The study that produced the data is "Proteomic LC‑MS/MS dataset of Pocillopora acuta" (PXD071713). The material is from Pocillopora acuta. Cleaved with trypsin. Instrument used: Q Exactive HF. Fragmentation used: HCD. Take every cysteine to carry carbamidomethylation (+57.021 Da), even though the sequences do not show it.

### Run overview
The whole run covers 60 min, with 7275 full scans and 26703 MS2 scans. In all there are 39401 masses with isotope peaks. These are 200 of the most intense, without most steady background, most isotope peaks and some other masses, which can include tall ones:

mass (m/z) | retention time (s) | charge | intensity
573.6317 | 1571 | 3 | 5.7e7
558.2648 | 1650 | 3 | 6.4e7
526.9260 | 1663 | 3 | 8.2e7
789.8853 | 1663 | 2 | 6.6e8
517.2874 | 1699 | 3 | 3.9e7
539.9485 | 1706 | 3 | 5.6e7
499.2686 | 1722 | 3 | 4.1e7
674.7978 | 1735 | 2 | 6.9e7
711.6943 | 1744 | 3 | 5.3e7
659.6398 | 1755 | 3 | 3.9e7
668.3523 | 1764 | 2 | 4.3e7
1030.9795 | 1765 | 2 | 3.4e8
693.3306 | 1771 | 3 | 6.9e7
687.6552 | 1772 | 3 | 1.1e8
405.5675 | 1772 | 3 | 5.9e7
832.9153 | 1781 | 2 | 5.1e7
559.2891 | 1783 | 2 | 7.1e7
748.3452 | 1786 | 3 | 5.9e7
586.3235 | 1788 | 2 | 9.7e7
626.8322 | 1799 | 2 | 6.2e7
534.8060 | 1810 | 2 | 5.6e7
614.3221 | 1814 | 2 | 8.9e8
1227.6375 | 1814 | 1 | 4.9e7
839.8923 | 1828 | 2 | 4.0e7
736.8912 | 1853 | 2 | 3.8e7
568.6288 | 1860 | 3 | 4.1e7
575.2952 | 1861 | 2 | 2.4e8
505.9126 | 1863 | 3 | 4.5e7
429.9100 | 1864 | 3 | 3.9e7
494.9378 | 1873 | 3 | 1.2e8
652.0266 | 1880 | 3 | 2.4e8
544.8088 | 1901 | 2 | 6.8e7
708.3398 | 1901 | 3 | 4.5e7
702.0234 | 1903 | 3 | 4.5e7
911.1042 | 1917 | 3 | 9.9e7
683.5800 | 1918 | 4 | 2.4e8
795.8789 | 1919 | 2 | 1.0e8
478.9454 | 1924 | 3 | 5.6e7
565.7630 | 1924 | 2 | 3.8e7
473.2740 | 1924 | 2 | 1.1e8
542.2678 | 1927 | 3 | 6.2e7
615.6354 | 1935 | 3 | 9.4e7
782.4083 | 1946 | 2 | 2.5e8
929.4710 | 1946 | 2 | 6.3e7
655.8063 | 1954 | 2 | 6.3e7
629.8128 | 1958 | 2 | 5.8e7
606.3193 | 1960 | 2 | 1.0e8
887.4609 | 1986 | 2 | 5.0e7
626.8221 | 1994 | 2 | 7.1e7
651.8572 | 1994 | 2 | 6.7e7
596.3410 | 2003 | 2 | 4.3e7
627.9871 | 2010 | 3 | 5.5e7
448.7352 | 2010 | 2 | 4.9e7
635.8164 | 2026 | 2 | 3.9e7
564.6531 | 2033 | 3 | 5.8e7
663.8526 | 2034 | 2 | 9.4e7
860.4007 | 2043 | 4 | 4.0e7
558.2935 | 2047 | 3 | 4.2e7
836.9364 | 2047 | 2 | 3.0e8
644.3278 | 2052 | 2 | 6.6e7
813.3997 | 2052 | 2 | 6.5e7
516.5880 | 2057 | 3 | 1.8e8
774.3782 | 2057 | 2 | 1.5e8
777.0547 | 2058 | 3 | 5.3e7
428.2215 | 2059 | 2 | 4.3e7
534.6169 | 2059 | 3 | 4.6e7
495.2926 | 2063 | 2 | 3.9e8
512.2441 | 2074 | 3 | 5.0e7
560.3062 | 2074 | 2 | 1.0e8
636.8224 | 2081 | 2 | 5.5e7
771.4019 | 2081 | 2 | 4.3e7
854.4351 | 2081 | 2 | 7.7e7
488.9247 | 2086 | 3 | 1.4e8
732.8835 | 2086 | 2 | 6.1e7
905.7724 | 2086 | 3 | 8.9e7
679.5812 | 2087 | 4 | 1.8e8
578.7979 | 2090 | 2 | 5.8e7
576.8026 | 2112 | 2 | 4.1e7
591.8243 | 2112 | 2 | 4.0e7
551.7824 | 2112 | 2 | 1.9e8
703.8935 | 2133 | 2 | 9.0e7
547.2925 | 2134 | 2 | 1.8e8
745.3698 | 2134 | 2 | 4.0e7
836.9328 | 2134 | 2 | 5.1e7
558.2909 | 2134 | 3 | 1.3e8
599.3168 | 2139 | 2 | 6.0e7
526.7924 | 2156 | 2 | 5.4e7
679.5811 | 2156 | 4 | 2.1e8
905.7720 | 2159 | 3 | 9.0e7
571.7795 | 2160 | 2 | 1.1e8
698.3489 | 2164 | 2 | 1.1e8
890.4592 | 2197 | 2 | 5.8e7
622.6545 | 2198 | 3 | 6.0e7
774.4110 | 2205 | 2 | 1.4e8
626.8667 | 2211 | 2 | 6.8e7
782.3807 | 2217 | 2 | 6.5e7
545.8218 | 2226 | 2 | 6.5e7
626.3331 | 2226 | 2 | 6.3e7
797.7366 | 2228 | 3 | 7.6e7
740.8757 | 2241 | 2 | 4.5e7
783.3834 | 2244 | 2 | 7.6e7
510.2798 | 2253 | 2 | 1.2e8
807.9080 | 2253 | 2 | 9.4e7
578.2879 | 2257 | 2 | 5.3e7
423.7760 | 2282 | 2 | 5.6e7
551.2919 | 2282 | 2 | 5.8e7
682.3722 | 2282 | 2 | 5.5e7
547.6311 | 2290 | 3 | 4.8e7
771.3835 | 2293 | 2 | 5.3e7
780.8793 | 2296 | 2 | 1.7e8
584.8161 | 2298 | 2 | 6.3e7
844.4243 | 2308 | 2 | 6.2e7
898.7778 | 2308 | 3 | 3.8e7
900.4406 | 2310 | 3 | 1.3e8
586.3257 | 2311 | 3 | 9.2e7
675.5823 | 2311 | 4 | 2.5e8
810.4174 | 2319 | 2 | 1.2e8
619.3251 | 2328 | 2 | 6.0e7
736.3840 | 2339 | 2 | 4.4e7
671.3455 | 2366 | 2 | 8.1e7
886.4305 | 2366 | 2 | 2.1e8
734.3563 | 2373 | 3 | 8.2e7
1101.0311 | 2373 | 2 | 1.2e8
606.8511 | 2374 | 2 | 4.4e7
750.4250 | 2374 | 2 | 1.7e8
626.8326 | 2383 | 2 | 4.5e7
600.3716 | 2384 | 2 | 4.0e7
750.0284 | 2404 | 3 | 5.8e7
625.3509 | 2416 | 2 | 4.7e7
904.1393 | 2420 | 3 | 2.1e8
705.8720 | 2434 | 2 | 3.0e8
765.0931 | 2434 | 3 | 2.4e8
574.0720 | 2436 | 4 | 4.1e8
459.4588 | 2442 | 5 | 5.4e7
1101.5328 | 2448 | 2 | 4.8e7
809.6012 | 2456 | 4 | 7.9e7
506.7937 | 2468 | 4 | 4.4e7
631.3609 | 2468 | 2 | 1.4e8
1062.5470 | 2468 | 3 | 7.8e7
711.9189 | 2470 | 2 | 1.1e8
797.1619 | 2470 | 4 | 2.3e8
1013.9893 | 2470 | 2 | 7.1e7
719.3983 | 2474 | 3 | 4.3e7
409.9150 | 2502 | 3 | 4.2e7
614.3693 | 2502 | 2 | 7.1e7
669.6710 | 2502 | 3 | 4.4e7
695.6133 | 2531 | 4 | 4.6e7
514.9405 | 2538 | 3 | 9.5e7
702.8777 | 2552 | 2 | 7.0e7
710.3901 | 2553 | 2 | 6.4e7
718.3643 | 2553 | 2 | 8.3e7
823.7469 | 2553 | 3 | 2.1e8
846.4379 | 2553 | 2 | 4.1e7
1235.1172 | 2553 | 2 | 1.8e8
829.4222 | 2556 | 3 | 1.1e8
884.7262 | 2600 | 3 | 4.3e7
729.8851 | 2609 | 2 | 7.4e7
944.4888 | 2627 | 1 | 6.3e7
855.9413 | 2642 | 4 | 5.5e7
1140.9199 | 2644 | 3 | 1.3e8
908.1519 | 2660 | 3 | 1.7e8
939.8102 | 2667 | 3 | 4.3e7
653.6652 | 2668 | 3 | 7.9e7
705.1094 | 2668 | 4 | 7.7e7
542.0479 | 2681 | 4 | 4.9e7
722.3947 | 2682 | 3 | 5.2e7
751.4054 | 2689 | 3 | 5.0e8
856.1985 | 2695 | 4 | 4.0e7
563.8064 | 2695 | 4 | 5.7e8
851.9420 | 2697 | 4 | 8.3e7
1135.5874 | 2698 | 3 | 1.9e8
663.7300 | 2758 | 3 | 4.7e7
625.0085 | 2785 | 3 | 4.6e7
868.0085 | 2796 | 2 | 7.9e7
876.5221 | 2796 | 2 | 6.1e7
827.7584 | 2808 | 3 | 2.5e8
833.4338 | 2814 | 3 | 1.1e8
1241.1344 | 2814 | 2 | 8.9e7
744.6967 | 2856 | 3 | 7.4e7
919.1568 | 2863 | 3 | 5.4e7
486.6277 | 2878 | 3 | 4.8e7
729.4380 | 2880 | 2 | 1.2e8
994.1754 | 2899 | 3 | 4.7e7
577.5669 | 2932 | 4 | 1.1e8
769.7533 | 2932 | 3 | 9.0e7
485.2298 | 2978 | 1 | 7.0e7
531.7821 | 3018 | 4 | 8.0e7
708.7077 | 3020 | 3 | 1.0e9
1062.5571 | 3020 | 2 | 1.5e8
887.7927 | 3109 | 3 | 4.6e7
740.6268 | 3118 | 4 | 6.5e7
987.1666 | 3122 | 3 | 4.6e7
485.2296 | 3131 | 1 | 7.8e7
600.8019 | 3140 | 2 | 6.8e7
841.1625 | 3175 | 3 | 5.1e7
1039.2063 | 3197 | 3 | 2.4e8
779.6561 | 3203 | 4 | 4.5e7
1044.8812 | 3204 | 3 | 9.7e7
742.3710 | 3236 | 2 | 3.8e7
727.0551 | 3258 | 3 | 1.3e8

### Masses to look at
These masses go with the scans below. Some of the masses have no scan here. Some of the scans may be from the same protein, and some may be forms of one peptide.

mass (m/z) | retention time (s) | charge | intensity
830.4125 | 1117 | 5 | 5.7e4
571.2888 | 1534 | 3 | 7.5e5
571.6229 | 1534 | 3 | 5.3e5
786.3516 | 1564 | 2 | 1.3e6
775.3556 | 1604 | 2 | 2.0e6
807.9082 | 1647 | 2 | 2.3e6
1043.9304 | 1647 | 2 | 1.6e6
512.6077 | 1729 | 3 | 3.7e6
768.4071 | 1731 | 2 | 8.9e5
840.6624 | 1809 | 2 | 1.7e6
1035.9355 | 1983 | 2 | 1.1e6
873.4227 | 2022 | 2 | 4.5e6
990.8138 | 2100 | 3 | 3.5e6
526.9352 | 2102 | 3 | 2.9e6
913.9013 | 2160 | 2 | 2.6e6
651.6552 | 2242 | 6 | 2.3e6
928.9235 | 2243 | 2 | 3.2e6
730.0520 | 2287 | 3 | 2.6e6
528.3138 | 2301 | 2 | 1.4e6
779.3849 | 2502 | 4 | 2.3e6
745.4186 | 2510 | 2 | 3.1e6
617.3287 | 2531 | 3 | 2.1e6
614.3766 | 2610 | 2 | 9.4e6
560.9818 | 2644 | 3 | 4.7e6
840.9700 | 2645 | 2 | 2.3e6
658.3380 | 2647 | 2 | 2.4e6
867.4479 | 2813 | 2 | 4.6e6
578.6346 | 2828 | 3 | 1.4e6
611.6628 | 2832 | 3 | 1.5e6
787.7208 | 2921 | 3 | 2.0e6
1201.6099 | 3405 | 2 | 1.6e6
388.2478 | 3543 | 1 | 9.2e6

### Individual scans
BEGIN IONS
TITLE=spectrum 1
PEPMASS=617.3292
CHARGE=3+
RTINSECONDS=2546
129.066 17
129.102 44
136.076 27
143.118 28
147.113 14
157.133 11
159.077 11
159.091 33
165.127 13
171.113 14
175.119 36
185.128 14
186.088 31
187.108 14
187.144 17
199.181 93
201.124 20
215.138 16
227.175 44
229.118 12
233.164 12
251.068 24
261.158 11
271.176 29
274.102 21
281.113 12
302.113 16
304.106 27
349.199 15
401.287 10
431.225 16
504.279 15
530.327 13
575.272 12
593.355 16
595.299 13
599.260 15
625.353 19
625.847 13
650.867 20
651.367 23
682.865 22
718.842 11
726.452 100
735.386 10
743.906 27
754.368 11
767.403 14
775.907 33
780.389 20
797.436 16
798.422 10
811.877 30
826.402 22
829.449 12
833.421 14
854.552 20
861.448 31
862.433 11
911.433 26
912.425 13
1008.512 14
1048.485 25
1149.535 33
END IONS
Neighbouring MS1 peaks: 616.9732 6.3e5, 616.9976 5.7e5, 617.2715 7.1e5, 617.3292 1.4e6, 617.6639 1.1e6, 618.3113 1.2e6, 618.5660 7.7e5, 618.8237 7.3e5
Match: GAGLWDFTM[Oxidation]KPVELLR via the M+1 peak, probability 0.99
From: Hemicentin-1 (pdam_00003192, A0A3M6UB96, Pocillopora damicornis)
Labelled peaks: 175.119 is y(1), 401.287 is y(3), 530.327 is y(4), 726.452 is y(6), 854.552 is y(7), 625.353 is y(10) 2+, 682.865 is y(11) 2+, 775.907 is y(12) 2+, 129.066 is b(2), 186.088 is b(3), 271.176 is y(2)-NH3, 593.355 is y(10)-CH4SO 2+, 650.867 is y(11)-CH4SO 2+, 743.906 is y(12)-CH4SO 2+, 159.091 is Imm-W, 651.367 is y(11)-CH4SO 2+ iso1

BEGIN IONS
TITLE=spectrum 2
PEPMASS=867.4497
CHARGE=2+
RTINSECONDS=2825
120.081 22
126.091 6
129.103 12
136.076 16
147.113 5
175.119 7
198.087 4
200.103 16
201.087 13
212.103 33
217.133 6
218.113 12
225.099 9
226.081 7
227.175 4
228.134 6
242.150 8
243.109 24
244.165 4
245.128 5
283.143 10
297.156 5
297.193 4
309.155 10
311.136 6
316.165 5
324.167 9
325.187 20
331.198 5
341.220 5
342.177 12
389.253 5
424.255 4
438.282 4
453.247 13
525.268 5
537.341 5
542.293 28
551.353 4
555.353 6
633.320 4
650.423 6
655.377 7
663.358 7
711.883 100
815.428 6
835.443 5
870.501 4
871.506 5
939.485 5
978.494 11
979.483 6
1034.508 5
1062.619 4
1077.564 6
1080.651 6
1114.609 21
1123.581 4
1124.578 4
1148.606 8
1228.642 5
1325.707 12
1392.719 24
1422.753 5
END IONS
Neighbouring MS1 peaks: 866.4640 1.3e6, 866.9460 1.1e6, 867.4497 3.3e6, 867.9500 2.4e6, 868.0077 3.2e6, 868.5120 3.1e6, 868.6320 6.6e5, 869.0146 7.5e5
Match: QNVPFAVYSSFSFIK, probability 0.99
From: Hemicentin-1 (pdam_00003192, A0A3M6UB96, Pocillopora damicornis)
Labelled peaks: 147.113 is y(1), 815.428 is y(7), 978.494 is y(8), 1077.564 is y(9), 1148.606 is y(10), 1392.719 is y(12), 243.109 is b(2), 342.177 is b(3), 129.103 is y(1)-H2O, 389.253 is y(3)-H2O, 225.099 is b(2)-H2O, 226.081 is b(2)-NH3, 324.167 is b(3)-H2O, 316.165 is int(PFA), 120.081 is Imm-F, 136.076 is Imm-Y
Likely co-fragmented peptide: LLAGVTIAQGGVLPNIQA/2 at m/z 868.01, with 218.113 is y(2), 227.175 is b(2), 331.198 is y(3), 542.293 is y(5), 555.353 is b(6), 655.377 is y(6)

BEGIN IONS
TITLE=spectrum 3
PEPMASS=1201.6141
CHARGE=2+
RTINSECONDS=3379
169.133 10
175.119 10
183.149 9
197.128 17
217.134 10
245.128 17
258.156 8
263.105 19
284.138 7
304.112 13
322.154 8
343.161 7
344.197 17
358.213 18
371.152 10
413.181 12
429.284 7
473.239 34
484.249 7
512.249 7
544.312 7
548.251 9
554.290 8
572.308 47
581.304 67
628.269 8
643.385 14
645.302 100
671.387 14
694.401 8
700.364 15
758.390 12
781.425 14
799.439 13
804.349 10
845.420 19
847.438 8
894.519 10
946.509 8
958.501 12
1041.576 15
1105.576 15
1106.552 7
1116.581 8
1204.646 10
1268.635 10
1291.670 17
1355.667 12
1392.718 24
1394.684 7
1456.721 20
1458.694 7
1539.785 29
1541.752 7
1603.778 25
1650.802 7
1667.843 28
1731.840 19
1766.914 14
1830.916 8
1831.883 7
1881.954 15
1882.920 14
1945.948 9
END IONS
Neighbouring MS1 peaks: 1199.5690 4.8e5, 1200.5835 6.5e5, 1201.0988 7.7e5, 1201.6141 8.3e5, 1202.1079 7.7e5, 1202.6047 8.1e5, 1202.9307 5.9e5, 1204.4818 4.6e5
Match: VPFLDVQFTSYFLSLPPEM[Oxidation]R, probability 0.99
From: Asparagine synthetase [glutamine-hydrolyzing] (pdam_00012679, A0A3M6U0R0, Pocillopora damicornis)
Labelled peaks: 175.119 is y(1), 322.154 is y(2), 548.251 is y(4), 645.302 is y(5), 758.390 is y(6), 845.420 is y(7), 958.501 is y(8), 1105.576 is y(9), 1268.635 is y(10), 1355.667 is y(11), 1456.721 is y(12), 1603.778 is y(13), 1731.840 is y(14), 1830.916 is y(15), 1945.948 is y(16), 197.128 is b(2), 344.197 is b(3), 572.308 is b(5), 671.387 is b(6), 799.439 is b(7), 946.509 is b(8), 258.156 is y(2)-CH4SO, 484.249 is y(4)-CH4SO, 581.304 is y(5)-CH4SO, 628.269 is y(5)-NH3, 1041.576 is y(9)-CH4SO, 1204.646 is y(10)-CH4SO, 1291.670 is y(11)-CH4SO, 1392.718 is y(12)-CH4SO, 1667.843 is y(14)-CH4SO, 1766.914 is y(15)-CH4SO, 554.290 is b(5)-H2O, 781.425 is b(7)-H2O, 1116.581 is b(10)-H2O, 1539.785 is b(13)-H2O, 169.133 is a(2), 544.312 is a(5), 643.385 is a(6), 217.134 is int(PF-CO), 245.128 is int(PF), 343.161 is int(DVQ), 358.213 is int(PFL), 473.239 is int(PFLD), 700.364 is int(PFLDVQ)

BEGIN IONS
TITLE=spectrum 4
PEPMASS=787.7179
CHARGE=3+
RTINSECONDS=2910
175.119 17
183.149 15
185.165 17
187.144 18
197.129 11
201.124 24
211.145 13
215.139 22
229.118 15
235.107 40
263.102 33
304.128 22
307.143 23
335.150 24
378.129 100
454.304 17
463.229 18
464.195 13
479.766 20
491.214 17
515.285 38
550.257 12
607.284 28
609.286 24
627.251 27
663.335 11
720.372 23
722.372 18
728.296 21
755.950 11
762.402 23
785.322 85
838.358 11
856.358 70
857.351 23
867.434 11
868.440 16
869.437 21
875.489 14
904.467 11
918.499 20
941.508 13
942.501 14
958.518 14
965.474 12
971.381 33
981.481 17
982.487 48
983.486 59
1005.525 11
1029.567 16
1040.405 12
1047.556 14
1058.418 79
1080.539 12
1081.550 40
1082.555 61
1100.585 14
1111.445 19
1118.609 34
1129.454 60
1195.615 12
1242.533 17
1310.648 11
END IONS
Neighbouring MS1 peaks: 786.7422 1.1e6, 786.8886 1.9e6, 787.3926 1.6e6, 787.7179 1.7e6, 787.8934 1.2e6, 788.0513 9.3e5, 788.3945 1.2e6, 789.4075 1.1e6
Match: LTGVEYVITAAIASDAGTYECR via the M+1 peak, probability 0.99
From: Hemicentin-1 (pdam_00003192, A0A3M6UB96, Pocillopora damicornis)
Labelled peaks: 175.119 is y(1), 335.150 is y(2), 464.195 is y(3), 627.251 is y(4), 728.296 is y(5), 785.322 is y(6), 856.358 is y(7), 971.381 is y(8), 1058.418 is y(9), 1129.454 is y(10), 1242.533 is y(11), 215.139 is b(2), 663.335 is b(6), 762.402 is b(7), 875.489 is b(8), 1047.556 is b(10), 1118.609 is b(11), 838.358 is y(7)-H2O, 1040.405 is y(9)-H2O, 1111.445 is y(10)-H2O, 197.129 is b(2)-H2O, 958.518 is b(9)-H2O, 1029.567 is b(10)-H2O, 1100.585 is b(11)-H2O, 187.144 is a(2), 201.124 is int(VE-CO), 229.118 is int(VE)

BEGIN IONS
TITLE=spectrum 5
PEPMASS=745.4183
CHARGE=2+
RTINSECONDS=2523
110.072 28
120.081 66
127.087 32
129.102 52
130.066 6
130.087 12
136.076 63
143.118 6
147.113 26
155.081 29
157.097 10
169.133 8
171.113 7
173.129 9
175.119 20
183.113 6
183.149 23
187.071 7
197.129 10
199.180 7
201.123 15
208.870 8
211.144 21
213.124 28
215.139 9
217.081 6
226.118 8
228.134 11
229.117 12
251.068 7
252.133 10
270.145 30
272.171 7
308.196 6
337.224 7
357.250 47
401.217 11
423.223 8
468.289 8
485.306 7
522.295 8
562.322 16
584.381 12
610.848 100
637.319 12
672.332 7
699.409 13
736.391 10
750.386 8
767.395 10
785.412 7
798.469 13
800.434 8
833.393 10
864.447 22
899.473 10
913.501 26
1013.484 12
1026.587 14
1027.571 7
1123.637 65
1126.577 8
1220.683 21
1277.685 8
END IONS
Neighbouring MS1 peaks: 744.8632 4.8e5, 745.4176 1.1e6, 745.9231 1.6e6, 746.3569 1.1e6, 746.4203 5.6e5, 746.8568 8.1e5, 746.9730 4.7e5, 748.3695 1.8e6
Match: VIIDFLPDLM[Oxidation]GLK, probability 0.30; or GSLRLVPLDQYTK, probability 0.05
From: EGF-like domain-containing protein (PMEA_00025521, A0AAU9W134, Pocillopora meandrina), if the peptide is right
Labelled peaks for the first candidate: 147.113 is y(1), 1277.685 is y(11), 798.469 is b(7), 913.501 is b(8), 1026.587 is b(9), 129.102 is y(1)-H2O, 130.087 is y(1)-NH3, 120.081 is Imm-F

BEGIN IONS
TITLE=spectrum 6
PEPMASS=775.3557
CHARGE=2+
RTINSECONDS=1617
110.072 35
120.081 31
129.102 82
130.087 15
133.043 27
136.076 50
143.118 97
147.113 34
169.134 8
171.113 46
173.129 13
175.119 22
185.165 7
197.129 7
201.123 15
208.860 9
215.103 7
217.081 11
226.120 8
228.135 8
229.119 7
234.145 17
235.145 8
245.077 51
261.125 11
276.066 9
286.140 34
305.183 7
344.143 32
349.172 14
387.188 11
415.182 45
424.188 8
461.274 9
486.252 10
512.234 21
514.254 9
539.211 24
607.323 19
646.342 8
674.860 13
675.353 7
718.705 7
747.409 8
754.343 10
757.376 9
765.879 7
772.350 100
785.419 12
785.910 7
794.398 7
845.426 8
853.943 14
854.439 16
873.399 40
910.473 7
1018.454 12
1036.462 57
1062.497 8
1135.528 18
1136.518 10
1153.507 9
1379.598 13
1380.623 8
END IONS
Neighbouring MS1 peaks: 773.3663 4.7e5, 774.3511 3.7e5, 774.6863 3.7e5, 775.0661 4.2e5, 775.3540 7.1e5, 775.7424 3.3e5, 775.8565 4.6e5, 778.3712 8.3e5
Match: AVDEVYTPYYDSK, probability 0.99
From: Hemicentin-1 (pdam_00003192, A0A3M6UB96, Pocillopora damicornis)
Labelled peaks: 147.113 is y(1), 234.145 is y(2), 349.172 is y(3), 512.234 is y(4), 772.350 is y(6), 873.399 is y(7), 1036.462 is y(8), 1135.528 is y(9), 1379.598 is y(11), 171.113 is b(2), 286.140 is b(3), 415.182 is b(4), 514.254 is b(5), 129.102 is y(1)-H2O, 130.087 is y(1)-NH3, 754.343 is y(6)-H2O, 1018.454 is y(8)-H2O, 143.118 is a(2), 387.188 is a(4), 486.252 is a(5), 201.123 is int(EV-CO), 215.103 is int(VD), 217.081 is int(DE-CO), 229.119 is int(EV), 245.077 is int(DE), 261.125 is int(PY), 344.143 is int(VDE), 424.188 is int(PYY), 539.211 is int(PYYD), 136.076 is Imm-Y

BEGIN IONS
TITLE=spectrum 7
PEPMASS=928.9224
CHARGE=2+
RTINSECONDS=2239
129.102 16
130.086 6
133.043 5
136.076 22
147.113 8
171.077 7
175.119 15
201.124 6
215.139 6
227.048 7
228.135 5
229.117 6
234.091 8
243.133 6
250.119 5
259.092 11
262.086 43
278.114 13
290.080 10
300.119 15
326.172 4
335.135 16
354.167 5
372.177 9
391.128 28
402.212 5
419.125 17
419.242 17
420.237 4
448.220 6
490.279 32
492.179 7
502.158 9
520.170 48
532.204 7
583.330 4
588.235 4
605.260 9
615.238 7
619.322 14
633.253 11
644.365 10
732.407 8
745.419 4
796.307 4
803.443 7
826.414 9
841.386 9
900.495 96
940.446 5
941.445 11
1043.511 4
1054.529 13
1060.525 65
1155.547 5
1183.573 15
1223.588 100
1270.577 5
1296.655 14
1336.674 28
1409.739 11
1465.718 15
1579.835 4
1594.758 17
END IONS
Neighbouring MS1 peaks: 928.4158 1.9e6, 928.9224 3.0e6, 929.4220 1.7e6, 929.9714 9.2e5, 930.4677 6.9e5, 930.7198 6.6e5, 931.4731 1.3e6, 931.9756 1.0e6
Match: TCEEIYCPALEAPFR via the M+1 peak, probability 0.99
From: Hemicentin-1 (pdam_00003192, A0A3M6UB96, Pocillopora damicornis)
Labelled peaks: 175.119 is y(1), 419.242 is y(3), 490.279 is y(4), 619.322 is y(5), 732.407 is y(6), 803.443 is y(7), 900.495 is y(8), 1060.525 is y(9), 1223.588 is y(10), 1336.674 is y(11), 1465.718 is y(12), 1594.758 is y(13), 262.086 is b(2), 391.128 is b(3), 520.170 is b(4), 633.253 is b(5), 402.212 is y(3)-NH3, 502.158 is b(4)-H2O, 234.091 is a(2), 492.179 is a(4), 605.260 is a(5), 215.139 is int(EI-CO), 243.133 is int(EI), 259.092 is int(EE), 290.080 is int(CE), 354.167 is int(EEI-H2O), 372.177 is int(EEI), 419.125 is int(CEE), 532.204 is int(CEEI), 133.043 is Imm-C(cam), 136.076 is Imm-Y

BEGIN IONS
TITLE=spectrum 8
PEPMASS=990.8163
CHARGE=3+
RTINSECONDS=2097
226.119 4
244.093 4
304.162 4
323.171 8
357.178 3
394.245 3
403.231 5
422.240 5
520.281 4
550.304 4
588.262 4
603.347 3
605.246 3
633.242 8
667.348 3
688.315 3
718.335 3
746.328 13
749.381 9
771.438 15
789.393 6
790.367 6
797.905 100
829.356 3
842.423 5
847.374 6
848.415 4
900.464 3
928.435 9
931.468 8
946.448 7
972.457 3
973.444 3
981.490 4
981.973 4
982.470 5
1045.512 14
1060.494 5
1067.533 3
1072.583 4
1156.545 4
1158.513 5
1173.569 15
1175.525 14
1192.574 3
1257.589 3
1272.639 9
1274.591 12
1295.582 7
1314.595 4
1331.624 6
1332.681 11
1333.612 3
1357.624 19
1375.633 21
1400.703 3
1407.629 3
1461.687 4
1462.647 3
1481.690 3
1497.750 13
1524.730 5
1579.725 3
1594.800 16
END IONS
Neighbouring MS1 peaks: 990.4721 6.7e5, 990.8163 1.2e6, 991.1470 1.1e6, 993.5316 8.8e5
Match: SCTFHITVNDVTPPQVQNCPASIVER via the M+1 peak, probability 0.99
From: Hemicentin-1 (pdam_00003192, A0A3M6UB96, Pocillopora damicornis)
Labelled peaks: 304.162 is y(2), 403.231 is y(3), 603.347 is y(5), 771.438 is y(7), 931.468 is y(8), 1045.512 is y(9), 1173.569 is y(10), 1272.639 is y(11), 1400.703 is y(12), 1497.750 is y(13), 749.381 is y(13) 2+, 1594.800 is y(14), 797.905 is y(14) 2+, 633.242 is b(5), 746.328 is b(6), 847.374 is b(7), 946.448 is b(8), 1060.494 is b(9), 1175.525 is b(10), 588.262 is b(10) 2+, 1274.591 is b(11), 1375.633 is b(12), 688.315 is b(12) 2+, 1156.545 is y(10)-NH3, 789.393 is y(14)-NH3 2+, 928.435 is b(8)-H2O, 1357.624 is b(12)-H2O, 718.335 is a(6), 226.119 is int(PQ), 323.171 is int(PPQ), 422.240 is int(PPQV), 550.304 is int(PPQVQ)

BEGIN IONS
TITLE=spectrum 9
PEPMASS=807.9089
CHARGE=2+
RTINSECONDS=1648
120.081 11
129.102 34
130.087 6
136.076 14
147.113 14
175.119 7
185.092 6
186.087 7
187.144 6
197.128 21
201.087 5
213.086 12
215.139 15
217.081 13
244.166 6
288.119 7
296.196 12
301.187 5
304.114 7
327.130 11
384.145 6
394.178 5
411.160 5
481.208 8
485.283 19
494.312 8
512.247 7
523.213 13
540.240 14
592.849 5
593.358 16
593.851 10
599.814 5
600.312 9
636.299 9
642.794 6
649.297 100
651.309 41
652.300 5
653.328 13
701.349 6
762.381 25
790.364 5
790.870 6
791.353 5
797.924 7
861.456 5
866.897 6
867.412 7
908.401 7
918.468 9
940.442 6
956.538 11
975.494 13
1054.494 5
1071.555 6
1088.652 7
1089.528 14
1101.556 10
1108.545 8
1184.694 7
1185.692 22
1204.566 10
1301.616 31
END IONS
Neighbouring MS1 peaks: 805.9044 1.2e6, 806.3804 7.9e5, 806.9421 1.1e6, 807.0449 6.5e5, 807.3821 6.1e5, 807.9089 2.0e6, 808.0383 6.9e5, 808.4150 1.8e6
Match: LTVPDNGGVIPASCSK, probability 0.99
From: Hemicentin-1 (pdam_00003192, A0A3M6UB96, Pocillopora damicornis)
Labelled peaks: 147.113 is y(1), 394.178 is y(3), 481.208 is y(4), 649.297 is y(6), 762.381 is y(7), 861.456 is y(8), 918.468 is y(9), 975.494 is y(10), 1089.528 is y(11), 1204.566 is y(12), 1301.616 is y(13), 651.309 is y(13) 2+, 215.139 is b(2), 129.102 is y(1)-H2O, 130.087 is y(1)-NH3, 642.794 is y(13)-NH3 2+, 197.128 is b(2)-H2O, 296.196 is b(3)-H2O, 187.144 is a(2), 185.092 is int(PD-CO), 213.086 is int(PD), 327.130 is int(PDN), 540.240 is int(PDNGGV)

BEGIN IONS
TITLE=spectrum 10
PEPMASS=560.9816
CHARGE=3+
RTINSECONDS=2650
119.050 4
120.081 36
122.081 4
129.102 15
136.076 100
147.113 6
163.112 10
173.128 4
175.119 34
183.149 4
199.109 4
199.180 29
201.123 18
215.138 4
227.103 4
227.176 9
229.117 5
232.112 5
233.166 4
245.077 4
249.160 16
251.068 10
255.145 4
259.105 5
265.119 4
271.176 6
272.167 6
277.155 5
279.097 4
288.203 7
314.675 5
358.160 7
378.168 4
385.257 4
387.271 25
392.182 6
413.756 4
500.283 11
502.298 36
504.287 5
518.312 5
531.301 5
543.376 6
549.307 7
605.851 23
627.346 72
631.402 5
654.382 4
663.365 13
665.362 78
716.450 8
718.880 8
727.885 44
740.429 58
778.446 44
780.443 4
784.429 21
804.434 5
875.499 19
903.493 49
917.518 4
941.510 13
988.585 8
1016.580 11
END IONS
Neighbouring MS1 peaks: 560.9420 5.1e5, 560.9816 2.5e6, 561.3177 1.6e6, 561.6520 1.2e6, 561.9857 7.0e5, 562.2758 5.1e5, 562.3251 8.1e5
Match: RLLEDLYLYDVLR, probability 0.99
From: Asparagine synthetase [glutamine-hydrolyzing] (pdam_00012679, A0A3M6U0R0, Pocillopora damicornis)
Labelled peaks: 175.119 is y(1), 288.203 is y(2), 387.271 is y(3), 502.298 is y(4), 665.362 is y(5), 778.446 is y(6), 941.510 is y(7), 627.346 is b(5), 740.429 is b(6), 903.493 is b(7), 1016.580 is b(8), 271.176 is y(2)-NH3, 500.283 is b(8)-NH3 2+, 875.499 is a(7), 988.585 is a(8), 199.180 is int(LL-CO), 201.123 is int(DL-CO), 227.176 is int(LL), 229.117 is int(DL), 245.077 is int(ED), 249.160 is int(LY-CO), 277.155 is int(LY), 279.097 is int(YD), 358.160 is int(LED), 378.168 is int(YDV), 392.182 is int(DLY), 136.076 is Imm-Y

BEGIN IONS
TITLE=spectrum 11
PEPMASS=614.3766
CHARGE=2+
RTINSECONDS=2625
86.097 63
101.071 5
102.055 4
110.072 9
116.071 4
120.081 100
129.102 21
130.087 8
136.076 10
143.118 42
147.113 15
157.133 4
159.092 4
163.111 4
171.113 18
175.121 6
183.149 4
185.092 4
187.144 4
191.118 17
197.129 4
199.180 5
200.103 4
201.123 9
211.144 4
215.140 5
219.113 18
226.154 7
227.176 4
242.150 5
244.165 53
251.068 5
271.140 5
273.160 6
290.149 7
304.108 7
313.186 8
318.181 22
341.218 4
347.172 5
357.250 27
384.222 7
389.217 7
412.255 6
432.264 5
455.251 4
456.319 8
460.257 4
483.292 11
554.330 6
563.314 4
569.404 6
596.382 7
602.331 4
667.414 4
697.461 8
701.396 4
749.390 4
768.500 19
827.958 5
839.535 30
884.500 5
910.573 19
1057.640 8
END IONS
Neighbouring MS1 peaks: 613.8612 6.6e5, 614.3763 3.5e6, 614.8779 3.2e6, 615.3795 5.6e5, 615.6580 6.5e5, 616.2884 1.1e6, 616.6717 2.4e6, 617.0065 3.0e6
Match: GIFAAAQLVLPK, probability 0.99
From: Hemicentin-1 (pdam_00003192, A0A3M6UB96, Pocillopora damicornis)
Labelled peaks: 147.113 is y(1), 244.165 is y(2), 357.250 is y(3), 456.319 is y(4), 569.404 is y(5), 697.461 is y(6), 768.500 is y(7), 839.535 is y(8), 910.573 is y(9), 1057.640 is y(10), 171.113 is b(2), 318.181 is b(3), 389.217 is b(4), 460.257 is b(5), 129.102 is y(1)-H2O, 130.087 is y(1)-NH3, 226.154 is y(2)-H2O, 143.118 is a(2), 432.264 is a(5), 183.149 is int(LP-CO), 191.118 is int(FA-CO), 200.103 is int(AQ), 211.144 is int(LP), 219.113 is int(FA), 242.150 is int(QL), 271.140 is int(AAQ), 290.149 is int(FAA), 313.186 is int(AQL), 341.218 is int(QLV), 384.222 is int(AAQL), 412.255 is int(AQLV), 86.097 is Imm-L/I, 101.071 is Imm-Q, 120.081 is Imm-F

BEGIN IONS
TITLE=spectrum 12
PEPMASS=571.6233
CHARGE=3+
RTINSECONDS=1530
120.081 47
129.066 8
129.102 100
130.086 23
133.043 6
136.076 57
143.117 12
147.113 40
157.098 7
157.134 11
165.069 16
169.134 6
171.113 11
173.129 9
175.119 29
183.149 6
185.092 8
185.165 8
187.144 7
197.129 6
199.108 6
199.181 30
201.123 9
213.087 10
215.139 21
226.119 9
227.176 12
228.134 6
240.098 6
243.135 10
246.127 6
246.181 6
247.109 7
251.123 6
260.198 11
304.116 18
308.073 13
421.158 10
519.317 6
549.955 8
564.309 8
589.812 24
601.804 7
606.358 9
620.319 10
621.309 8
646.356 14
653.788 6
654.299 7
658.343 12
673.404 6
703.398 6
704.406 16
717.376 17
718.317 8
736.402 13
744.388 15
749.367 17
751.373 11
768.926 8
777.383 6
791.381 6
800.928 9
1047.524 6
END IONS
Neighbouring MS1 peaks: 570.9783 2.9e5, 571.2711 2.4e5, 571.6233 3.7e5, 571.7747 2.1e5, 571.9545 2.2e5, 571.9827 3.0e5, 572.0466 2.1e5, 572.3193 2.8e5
Match: M[Oxidation]CIITNNDKFVNVK via the M+1 peak, probability 0.85
From: ShKT domain-containing protein (pdam_00004426, A0A3M6US31, Pocillopora damicornis)
Labelled peaks: 147.113 is y(1), 246.181 is y(2), 606.358 is y(5), 589.812 is y(10) 2+, 646.356 is y(11) 2+, 308.073 is b(2), 421.158 is b(3), 129.102 is y(1)-H2O, 130.086 is y(1)-NH3, 549.955 is precursor-CH4SO 3+, 120.081 is Imm-F, 133.043 is Imm-C(cam)

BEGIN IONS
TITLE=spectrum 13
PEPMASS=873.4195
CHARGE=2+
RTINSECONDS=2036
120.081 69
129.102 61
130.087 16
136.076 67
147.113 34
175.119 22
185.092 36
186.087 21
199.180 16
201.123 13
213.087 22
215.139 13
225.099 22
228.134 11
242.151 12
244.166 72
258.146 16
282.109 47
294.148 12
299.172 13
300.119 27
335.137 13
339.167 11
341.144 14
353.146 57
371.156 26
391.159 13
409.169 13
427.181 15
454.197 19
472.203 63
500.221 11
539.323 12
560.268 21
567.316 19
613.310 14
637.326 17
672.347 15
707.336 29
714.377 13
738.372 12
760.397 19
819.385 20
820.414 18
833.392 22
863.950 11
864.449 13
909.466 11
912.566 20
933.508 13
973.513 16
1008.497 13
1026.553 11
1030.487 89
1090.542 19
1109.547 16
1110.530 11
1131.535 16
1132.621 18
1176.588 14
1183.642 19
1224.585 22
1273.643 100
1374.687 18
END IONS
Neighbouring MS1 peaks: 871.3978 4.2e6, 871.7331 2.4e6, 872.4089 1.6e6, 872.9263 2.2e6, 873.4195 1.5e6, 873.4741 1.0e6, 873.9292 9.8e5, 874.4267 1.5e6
Match: GSYTLDTGNVFDTEVK, probability 0.90
From: Hemicentin-1 (pdam_00003192, A0A3M6UB96, Pocillopora damicornis)
Labelled peaks: 147.113 is y(1), 738.372 is y(6), 1008.497 is y(9), 1109.547 is y(10), 1224.585 is y(11), 409.169 is b(4), 129.102 is y(1)-H2O, 130.087 is y(1)-NH3, 820.414 is y(7)-NH3, 391.159 is b(4)-H2O, 120.081 is Imm-F, 136.076 is Imm-Y
Likely co-fragmented peptide: DPSATPGGELIFGGSDPK/2 at m/z 872.92, with 213.087 is b(2), 244.166 is y(2), 300.119 is b(3), 371.156 is b(4), 472.203 is b(5), 560.268 is y(6), 707.336 is y(7), 933.508 is y(9), 1176.588 is y(12), 1273.643 is y(13), 1374.687 is y(14)

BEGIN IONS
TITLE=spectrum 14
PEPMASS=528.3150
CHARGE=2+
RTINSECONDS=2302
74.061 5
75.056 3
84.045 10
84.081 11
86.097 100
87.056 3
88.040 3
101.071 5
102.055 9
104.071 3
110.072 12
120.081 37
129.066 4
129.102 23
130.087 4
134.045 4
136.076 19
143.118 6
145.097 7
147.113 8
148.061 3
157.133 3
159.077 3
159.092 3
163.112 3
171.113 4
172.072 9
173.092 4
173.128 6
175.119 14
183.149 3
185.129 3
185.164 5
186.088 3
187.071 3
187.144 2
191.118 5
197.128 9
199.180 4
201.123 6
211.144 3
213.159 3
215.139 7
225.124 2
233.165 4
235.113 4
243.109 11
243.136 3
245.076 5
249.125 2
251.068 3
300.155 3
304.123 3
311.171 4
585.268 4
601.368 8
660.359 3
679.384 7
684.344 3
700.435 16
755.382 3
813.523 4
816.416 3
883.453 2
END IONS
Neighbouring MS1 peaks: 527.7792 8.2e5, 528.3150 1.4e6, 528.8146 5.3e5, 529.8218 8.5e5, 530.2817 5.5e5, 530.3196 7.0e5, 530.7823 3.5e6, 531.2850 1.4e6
Match: GNAIVAELLR, probability 0.99
From: WASH complex subunit strumpellin (pdam_00013270, A0A3M6UIJ5, Pocillopora damicornis)
Labelled peaks: 175.119 is y(1), 601.368 is y(5), 700.435 is y(6), 813.523 is y(7), 172.072 is b(2), 243.109 is b(3), 300.155 is int(VAE), 84.045 is Imm-E-H2O, 86.097 is Imm-L/I, 87.056 is Imm-N, 102.055 is Imm-E

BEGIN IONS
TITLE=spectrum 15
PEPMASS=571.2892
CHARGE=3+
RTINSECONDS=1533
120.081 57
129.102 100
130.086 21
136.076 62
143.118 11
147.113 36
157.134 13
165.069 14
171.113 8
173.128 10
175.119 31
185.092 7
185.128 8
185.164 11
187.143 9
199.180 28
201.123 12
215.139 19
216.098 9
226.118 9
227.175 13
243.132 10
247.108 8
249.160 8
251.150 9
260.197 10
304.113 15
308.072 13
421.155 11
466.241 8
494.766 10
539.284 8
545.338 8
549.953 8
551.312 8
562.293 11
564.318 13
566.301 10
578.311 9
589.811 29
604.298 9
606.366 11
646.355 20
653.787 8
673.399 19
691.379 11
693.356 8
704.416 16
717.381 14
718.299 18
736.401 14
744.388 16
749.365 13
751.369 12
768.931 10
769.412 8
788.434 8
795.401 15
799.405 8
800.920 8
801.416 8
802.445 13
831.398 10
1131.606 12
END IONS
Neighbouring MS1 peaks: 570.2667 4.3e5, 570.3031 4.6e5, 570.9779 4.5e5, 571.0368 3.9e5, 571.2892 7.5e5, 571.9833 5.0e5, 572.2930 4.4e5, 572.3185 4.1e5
Match: M[Oxidation]CIITNNDKFVNVK, probability 0.90
From: ShKT domain-containing protein (pdam_00004426, A0A3M6US31, Pocillopora damicornis)
Labelled peaks: 147.113 is y(1), 606.366 is y(5), 539.284 is y(9) 2+, 589.811 is y(10) 2+, 646.355 is y(11) 2+, 308.072 is b(2), 421.155 is b(3), 129.102 is y(1)-H2O, 130.086 is y(1)-NH3, 549.953 is precursor-CH4SO 3+, 120.081 is Imm-F

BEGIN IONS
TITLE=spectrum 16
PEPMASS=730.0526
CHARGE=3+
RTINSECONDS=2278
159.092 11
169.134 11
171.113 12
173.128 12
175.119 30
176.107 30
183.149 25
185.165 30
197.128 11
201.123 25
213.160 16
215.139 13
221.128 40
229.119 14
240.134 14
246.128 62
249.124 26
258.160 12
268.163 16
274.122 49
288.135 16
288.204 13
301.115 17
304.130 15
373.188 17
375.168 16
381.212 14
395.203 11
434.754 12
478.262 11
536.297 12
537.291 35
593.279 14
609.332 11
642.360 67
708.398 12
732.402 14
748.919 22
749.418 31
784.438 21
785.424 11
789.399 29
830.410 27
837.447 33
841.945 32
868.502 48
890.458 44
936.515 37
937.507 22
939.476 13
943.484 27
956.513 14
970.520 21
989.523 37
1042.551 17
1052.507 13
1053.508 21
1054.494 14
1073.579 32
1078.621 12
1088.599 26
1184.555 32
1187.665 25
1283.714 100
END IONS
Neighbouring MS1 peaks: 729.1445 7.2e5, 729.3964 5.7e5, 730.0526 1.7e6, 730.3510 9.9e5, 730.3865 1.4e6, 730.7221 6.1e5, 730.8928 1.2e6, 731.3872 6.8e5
Match: FTGSIDAGGVPIHVEVITGYR, probability 0.99
From: Hemicentin-1 (pdam_00003192, A0A3M6UB96, Pocillopora damicornis)
Labelled peaks: 175.119 is y(1), 395.203 is y(3), 609.332 is y(5), 708.398 is y(6), 837.447 is y(7), 936.515 is y(8), 1073.579 is y(9), 537.291 is y(9) 2+, 1283.714 is y(11), 642.360 is y(11) 2+, 748.919 is y(14) 2+, 784.438 is y(15) 2+, 841.945 is y(16) 2+, 970.520 is y(19) 2+, 249.124 is b(2), 288.135 is b(3)-H2O, 375.168 is b(4)-H2O, 221.128 is a(2), 301.115 is int(DAGG), 749.418 is y(14) 2+ iso1
Likely co-fragmented peptide: ICVVVGTITDDLR/2 at m/z 730.89, with 274.122 is b(2), 288.204 is y(2), 373.188 is b(3), 890.458 is y(8), 989.523 is y(9), 1088.599 is y(10), 1187.665 is y(11)

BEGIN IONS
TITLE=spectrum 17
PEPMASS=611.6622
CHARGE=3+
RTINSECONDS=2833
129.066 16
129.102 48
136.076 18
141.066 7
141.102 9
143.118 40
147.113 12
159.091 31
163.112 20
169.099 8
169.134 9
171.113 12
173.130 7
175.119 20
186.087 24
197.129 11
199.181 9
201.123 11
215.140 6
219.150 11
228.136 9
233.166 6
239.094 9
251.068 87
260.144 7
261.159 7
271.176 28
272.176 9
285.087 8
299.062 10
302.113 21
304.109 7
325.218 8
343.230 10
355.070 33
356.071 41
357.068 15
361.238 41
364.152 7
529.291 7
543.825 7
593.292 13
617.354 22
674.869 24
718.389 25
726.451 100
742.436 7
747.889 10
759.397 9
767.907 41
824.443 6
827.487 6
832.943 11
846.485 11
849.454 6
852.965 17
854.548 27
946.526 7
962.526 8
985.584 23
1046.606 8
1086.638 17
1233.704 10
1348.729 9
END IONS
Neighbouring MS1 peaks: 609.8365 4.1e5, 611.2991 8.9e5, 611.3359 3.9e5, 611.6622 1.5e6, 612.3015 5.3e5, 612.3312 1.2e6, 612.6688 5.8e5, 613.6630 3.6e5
Match: GAGLWDFTMKPVELLR, probability 0.99
From: Hemicentin-1 (pdam_00003192, A0A3M6UB96, Pocillopora damicornis)
Labelled peaks: 175.119 is y(1), 726.451 is y(6), 854.548 is y(7), 985.584 is y(8), 1086.638 is y(9), 543.825 is y(9) 2+, 1233.704 is y(10), 617.354 is y(10) 2+, 1348.729 is y(11), 674.869 is y(11) 2+, 767.907 is y(12) 2+, 824.443 is y(13) 2+, 852.965 is y(14) 2+, 129.066 is b(2), 186.087 is b(3), 271.176 is y(2)-NH3, 759.397 is y(12)-NH3 2+, 364.152 is int(DFT), 159.091 is Imm-W

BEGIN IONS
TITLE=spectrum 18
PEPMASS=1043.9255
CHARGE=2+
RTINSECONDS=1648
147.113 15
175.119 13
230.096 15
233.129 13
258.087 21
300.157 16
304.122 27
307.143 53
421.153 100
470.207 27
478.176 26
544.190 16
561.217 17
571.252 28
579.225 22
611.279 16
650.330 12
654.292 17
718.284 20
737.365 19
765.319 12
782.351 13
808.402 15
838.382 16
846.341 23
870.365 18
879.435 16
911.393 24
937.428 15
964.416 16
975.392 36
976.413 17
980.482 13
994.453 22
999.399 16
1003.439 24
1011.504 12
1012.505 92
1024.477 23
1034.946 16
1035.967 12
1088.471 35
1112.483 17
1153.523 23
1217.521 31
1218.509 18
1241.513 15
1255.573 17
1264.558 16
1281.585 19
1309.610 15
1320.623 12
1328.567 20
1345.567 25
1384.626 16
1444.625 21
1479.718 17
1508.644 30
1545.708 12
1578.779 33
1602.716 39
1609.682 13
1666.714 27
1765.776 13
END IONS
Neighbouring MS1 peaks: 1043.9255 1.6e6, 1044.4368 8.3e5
Match: CPYGTYQEIEQM[Oxidation]TYCK, probability 0.90
From: Hemicentin-1 (pdam_00003192, A0A3M6UB96, Pocillopora damicornis)
Labelled peaks: 147.113 is y(1), 307.143 is y(2), 470.207 is y(3), 571.252 is y(4), 718.284 is y(5), 846.341 is y(6), 975.392 is y(7), 1088.471 is y(8), 1217.521 is y(9), 1345.567 is y(10), 1508.644 is y(11), 1609.682 is y(12), 1666.714 is y(13), 258.087 is b(2), 421.153 is b(3), 478.176 is b(4), 579.225 is b(5), 999.399 is b(8), 1112.483 is b(9), 1241.513 is b(10), 654.292 is y(5)-CH4SO, 782.351 is y(6)-CH4SO, 911.393 is y(7)-CH4SO, 1024.477 is y(8)-CH4SO, 1153.523 is y(9)-CH4SO, 1281.585 is y(10)-CH4SO, 1328.567 is y(10)-NH3, 1602.716 is y(13)-CH4SO, 1765.776 is y(14)-CH4SO, 561.217 is b(5)-H2O, 230.096 is a(2), 1034.946 is precursor-H2O 2+

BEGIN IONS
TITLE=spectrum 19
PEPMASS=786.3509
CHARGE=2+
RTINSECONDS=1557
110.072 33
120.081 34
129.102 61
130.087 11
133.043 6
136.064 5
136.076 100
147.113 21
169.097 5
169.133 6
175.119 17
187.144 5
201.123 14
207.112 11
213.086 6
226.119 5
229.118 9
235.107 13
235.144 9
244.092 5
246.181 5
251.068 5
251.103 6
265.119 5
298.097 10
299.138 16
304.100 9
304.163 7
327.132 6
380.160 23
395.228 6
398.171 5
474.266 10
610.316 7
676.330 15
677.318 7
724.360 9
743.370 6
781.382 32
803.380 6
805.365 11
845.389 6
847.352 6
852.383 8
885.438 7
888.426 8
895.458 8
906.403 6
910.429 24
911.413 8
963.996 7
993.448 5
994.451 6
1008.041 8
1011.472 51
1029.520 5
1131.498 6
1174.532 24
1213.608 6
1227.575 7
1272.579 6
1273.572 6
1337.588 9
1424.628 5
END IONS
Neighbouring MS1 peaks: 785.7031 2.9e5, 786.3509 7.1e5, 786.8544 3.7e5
Match: FSYYTEGNSQTFK, probability 0.99
From: Hemicentin-1 (pdam_00003192, A0A3M6UB96, Pocillopora damicornis)
Labelled peaks: 147.113 is y(1), 395.228 is y(3), 610.316 is y(5), 724.360 is y(6), 781.382 is y(7), 910.429 is y(8), 1011.472 is y(9), 1174.532 is y(10), 1337.588 is y(11), 1424.628 is y(12), 235.107 is b(2), 398.171 is b(3), 129.102 is y(1)-H2O, 130.087 is y(1)-NH3, 994.451 is y(9)-NH3, 380.160 is b(3)-H2O, 207.112 is a(2), 251.103 is int(SY), 265.119 is int(YT), 299.138 is int(YY-CO), 327.132 is int(YY), 120.081 is Imm-F, 136.076 is Imm-Y

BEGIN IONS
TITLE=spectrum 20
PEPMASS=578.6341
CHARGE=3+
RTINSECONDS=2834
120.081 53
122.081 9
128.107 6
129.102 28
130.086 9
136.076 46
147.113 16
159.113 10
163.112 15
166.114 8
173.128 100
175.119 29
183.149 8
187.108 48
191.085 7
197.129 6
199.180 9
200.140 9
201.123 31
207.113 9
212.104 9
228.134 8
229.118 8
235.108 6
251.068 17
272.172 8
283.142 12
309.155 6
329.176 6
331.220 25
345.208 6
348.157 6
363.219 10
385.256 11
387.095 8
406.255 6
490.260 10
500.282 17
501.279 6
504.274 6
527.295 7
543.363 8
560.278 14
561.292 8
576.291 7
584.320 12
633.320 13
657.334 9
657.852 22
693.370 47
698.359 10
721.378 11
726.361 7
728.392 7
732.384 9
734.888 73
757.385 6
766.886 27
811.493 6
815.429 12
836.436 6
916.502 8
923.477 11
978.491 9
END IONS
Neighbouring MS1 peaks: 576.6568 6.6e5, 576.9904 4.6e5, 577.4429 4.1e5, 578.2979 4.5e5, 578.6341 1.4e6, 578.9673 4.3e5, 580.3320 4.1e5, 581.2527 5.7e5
Match: SIM[Oxidation]AFNLSFLFDRR via the M+1 peak, probability 0.90
Labelled peaks: 175.119 is y(1), 331.220 is y(2), 166.114 is y(2) 2+, 527.295 is y(8) 2+, 584.320 is y(9) 2+, 657.852 is y(10) 2+, 693.370 is y(11) 2+, 766.886 is y(12) 2+, 201.123 is b(2), 348.157 is b(3), 576.291 is y(4)-NH3, 836.436 is y(6)-NH3, 923.477 is y(7)-NH3, 734.888 is y(12)-CH4SO 2+, 173.128 is a(2), 120.081 is Imm-F

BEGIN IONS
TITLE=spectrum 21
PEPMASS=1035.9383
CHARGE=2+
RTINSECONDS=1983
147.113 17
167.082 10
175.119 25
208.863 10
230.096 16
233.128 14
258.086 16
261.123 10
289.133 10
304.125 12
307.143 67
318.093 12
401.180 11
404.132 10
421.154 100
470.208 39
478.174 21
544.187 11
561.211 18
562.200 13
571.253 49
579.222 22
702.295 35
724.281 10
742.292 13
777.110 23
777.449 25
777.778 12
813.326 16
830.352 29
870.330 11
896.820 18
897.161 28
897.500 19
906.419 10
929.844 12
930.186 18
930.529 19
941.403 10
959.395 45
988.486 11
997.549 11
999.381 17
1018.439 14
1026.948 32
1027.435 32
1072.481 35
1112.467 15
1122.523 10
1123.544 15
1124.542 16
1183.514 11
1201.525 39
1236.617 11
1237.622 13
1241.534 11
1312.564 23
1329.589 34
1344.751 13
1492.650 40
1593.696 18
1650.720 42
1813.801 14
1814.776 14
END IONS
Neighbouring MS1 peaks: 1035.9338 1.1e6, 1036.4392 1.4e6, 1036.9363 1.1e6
Relative to scan 18, this peptide measures about 15.97 Da lighter. Recurring here: that scan's b(5), b(8), b(9), b(10), y(1), y(2), y(3) and y(4). Moved by the same mass: scan 18's y(5) to 702.295, y(6) to 830.352, y(8) to 1072.481, y(9) to 1201.525, y(10) to 1329.589.
Match: CPYGTYQEIEQMTYCK, probability 0.99
From: Hemicentin-1 (pdam_00003192, A0A3M6UB96, Pocillopora damicornis)
Labelled peaks: 147.113 is y(1), 307.143 is y(2), 470.208 is y(3), 571.253 is y(4), 702.295 is y(5), 830.352 is y(6), 959.395 is y(7), 1072.481 is y(8), 1201.525 is y(9), 1329.589 is y(10), 1492.650 is y(11), 1593.696 is y(12), 1650.720 is y(13), 1813.801 is y(14), 258.086 is b(2), 421.154 is b(3), 478.174 is b(4), 579.222 is b(5), 742.292 is b(6), 999.381 is b(8), 1112.467 is b(9), 1241.534 is b(10), 289.133 is y(2)-H2O, 813.326 is y(6)-NH3, 1183.514 is y(9)-H2O, 1312.564 is y(10)-NH3, 561.211 is b(5)-H2O, 724.281 is b(6)-H2O, 230.096 is a(2), 1027.435 is precursor-NH3 2+, 233.128 is int(PY-CO), 261.123 is int(PY)

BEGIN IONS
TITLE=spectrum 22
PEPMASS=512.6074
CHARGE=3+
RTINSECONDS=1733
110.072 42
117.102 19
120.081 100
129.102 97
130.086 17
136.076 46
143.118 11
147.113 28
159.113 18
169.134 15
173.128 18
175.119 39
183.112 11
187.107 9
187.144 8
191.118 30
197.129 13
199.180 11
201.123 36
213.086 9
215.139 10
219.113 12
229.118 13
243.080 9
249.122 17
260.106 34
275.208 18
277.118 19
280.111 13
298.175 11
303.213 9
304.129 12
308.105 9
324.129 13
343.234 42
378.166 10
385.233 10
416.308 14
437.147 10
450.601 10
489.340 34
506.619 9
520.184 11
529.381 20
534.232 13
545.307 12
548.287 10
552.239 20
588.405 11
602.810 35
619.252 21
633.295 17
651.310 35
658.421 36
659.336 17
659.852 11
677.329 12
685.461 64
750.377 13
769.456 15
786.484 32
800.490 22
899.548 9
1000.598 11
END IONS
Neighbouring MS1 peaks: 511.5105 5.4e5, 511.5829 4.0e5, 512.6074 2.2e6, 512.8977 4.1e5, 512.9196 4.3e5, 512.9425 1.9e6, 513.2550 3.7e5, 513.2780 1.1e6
Match: VCFETVDPVTIKK, probability 0.99
From: Hemicentin-1 (pdam_00003192, A0A3M6UB96, Pocillopora damicornis)
Labelled peaks: 147.113 is y(1), 275.208 is y(2), 489.340 is y(4), 588.405 is y(5), 685.461 is y(6), 343.234 is y(6) 2+, 800.490 is y(7), 899.548 is y(8), 1000.598 is y(9), 260.106 is b(2), 129.102 is y(1)-H2O, 130.086 is y(1)-NH3, 619.252 is b(5)-H2O, 298.175 is int(PVT), 378.166 is int(FET), 437.147 is int(CFE), 120.081 is Imm-F

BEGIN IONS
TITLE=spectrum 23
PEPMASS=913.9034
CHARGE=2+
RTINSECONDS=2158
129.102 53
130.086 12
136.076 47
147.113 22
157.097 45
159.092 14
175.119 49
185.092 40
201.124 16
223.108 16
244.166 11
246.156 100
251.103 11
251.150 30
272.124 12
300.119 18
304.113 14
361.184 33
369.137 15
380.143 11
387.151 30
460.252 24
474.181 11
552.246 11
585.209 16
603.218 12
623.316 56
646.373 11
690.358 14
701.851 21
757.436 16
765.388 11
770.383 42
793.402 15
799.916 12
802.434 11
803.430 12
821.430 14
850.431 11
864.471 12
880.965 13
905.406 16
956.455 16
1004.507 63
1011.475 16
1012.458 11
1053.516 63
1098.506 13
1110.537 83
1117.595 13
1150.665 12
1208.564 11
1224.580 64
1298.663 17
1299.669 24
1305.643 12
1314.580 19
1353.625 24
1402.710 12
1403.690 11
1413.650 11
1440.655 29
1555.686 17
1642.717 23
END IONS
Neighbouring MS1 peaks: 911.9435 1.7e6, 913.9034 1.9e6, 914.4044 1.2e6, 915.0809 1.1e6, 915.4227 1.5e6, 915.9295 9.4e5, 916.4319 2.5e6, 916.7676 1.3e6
Match: SPSDSENGPWFYVDAR, probability 0.99
From: Hemicentin-1 (pdam_00003192, A0A3M6UB96, Pocillopora damicornis)
Labelled peaks: 175.119 is y(1), 246.156 is y(2), 361.184 is y(3), 460.252 is y(4), 623.316 is y(5), 770.383 is y(6), 956.455 is y(7), 1053.516 is y(8), 1110.537 is y(9), 1224.580 is y(10), 1353.625 is y(11), 1440.655 is y(12), 1555.686 is y(13), 1642.717 is y(14), 185.092 is b(2), 272.124 is b(3), 387.151 is b(4), 474.181 is b(5), 369.137 is b(4)-H2O, 585.209 is b(6)-H2O, 157.097 is a(2), 300.119 is int(PSD), 136.076 is Imm-Y, 159.092 is Imm-W
Likely co-fragmented peptide: IGIQVTDSPYVVCSMR/2 at m/z 912.95, with 1011.475 is y(8), 1098.506 is y(9), 1314.580 is y(11), 1413.650 is y(12)

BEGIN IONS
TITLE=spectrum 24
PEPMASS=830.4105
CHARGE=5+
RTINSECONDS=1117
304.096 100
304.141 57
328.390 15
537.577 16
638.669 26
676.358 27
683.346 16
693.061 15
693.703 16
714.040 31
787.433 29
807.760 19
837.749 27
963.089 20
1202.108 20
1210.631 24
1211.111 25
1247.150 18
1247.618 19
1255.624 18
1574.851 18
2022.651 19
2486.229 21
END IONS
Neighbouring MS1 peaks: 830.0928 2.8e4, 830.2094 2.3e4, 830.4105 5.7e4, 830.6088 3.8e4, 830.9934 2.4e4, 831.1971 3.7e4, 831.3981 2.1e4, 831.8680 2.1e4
Match: none found

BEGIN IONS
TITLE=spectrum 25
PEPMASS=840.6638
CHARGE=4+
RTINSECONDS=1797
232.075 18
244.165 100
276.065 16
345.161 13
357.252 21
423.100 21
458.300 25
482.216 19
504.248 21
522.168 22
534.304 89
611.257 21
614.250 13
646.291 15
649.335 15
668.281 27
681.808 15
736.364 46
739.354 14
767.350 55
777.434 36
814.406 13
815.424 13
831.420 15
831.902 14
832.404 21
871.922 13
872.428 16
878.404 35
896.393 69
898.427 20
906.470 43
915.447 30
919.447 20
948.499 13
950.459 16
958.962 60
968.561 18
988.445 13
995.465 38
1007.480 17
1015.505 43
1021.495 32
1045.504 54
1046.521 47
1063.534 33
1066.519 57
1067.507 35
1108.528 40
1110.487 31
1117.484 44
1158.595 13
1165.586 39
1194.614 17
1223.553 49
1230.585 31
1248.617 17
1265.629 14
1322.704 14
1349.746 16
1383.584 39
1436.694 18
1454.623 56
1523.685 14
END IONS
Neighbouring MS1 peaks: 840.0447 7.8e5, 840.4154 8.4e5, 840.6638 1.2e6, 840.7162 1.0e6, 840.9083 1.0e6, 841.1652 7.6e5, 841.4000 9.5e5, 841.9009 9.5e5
Match: SGVM[Oxidation]LPANSDEIVLSSNCENSAVTVNKEHLK via the M+1 peak, probability 0.90
From: Hemicentin-1 (pdam_00003192, A0A3M6UB96, Pocillopora damicornis)
Labelled peaks: 968.561 is y(8), 871.922 is y(15) 2+, 915.447 is y(16) 2+, 958.962 is y(17) 2+, 1015.505 is y(18) 2+, 504.248 is b(5), 988.445 is b(10), 1117.484 is b(11), 1230.585 is b(12), 1322.704 is y(12)-NH3, 950.459 is y(17)-NH3 2+, 872.428 is y(15) 2+ iso1

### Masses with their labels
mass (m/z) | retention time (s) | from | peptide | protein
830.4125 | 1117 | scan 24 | unassigned | -
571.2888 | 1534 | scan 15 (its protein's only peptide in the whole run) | M[Oxidation]CIITNNDKFVNVK | ShKT domain-containing protein (A0A3M6US31) (rests on one peptide)
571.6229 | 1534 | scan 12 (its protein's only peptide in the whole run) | M[Oxidation]CIITNNDKFVNVK via the M+1 peak | ShKT domain-containing protein (A0A3M6US31) (rests on one peptide)
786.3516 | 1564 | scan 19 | FSYYTEGNSQTFK | Hemicentin-1 (A0A3M6UB96)
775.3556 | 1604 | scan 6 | AVDEVYTPYYDSK | Hemicentin-1 (A0A3M6UB96)
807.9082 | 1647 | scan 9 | LTVPDNGGVIPASCSK | Hemicentin-1 (A0A3M6UB96)
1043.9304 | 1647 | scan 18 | CPYGTYQEIEQM[Oxidation]TYCK | Hemicentin-1 (A0A3M6UB96)
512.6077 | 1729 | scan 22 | VCFETVDPVTIKK | Hemicentin-1 (A0A3M6UB96)
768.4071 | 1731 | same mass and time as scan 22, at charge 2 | VCFETVDPVTIKK | Hemicentin-1 (A0A3M6UB96)
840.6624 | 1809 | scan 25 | SGVM[Oxidation]LPANSDEIVLSSNCENSAVTVNKEHLK via the M+1 peak | Hemicentin-1 (A0A3M6UB96)
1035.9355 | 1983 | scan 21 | CPYGTYQEIEQMTYCK | Hemicentin-1 (A0A3M6UB96)
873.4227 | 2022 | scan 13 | GSYTLDTGNVFDTEVK | Hemicentin-1 (A0A3M6UB96)
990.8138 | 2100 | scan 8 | SCTFHITVNDVTPPQVQNCPASIVER via the M+1 peak | Hemicentin-1 (A0A3M6UB96)
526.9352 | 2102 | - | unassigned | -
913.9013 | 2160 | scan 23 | SPSDSENGPWFYVDAR | Hemicentin-1 (A0A3M6UB96)
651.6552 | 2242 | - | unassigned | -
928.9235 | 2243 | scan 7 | TCEEIYCPALEAPFR via the M+1 peak | Hemicentin-1 (A0A3M6UB96)
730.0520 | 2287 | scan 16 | FTGSIDAGGVPIHVEVITGYR | Hemicentin-1 (A0A3M6UB96)
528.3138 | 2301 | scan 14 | GNAIVAELLR | WASH complex subunit strumpellin (A0A3M6UIJ5)
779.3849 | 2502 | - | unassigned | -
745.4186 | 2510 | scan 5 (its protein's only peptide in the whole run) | VIIDFLPDLM[Oxidation]GLK (only a guess) | EGF-like domain-containing protein (A0AAU9W134), if the peptide is right (rests on one peptide)
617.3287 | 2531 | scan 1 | GAGLWDFTM[Oxidation]KPVELLR via the M+1 peak | Hemicentin-1 (A0A3M6UB96)
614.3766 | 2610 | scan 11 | GIFAAAQLVLPK | Hemicentin-1 (A0A3M6UB96)
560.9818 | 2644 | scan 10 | RLLEDLYLYDVLR | Asparagine synthetase [glutamine-hydrolyzing] (A0A3M6U0R0)
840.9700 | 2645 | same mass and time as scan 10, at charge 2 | RLLEDLYLYDVLR | Asparagine synthetase [glutamine-hydrolyzing] (A0A3M6U0R0)
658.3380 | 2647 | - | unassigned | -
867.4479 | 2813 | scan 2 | QNVPFAVYSSFSFIK | Hemicentin-1 (A0A3M6UB96)
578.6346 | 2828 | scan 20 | SIM[Oxidation]AFNLSFLFDRR via the M+1 peak | -
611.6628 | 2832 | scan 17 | GAGLWDFTMKPVELLR | Hemicentin-1 (A0A3M6UB96)
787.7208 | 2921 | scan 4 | LTGVEYVITAAIASDAGTYECR via the M+1 peak | Hemicentin-1 (A0A3M6UB96)
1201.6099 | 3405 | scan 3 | VPFLDVQFTSYFLSLPPEM[Oxidation]R | Asparagine synthetase [glutamine-hydrolyzing] (A0A3M6U0R0)
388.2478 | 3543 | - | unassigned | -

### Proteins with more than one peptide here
- Scans 1, 2, 4, 6, 7, 8, 9, 11, 13, 16, 17, 18, 19, 21, 22, 23 and 25: 15 peptides of Hemicentin-1 (pdam_00003192, A0A3M6UB96, Pocillopora damicornis). These scans cover residues 358-372, 400-412, 478-490, 493-508, 551-566, 576-596, 676-687, 979-994, 1449-1479, 1544-1556, 1830-1844, 1905-1920, 2036-2061, 2293-2308 and 2391-2412 of its 2432 residues.
- Scans 3 and 10: 2 peptides of Asparagine synthetase [glutamine-hydrolyzing] (pdam_00012679, A0A3M6U0R0, Pocillopora damicornis). These scans cover residues 391-403 and 417-436 of its 558 residues.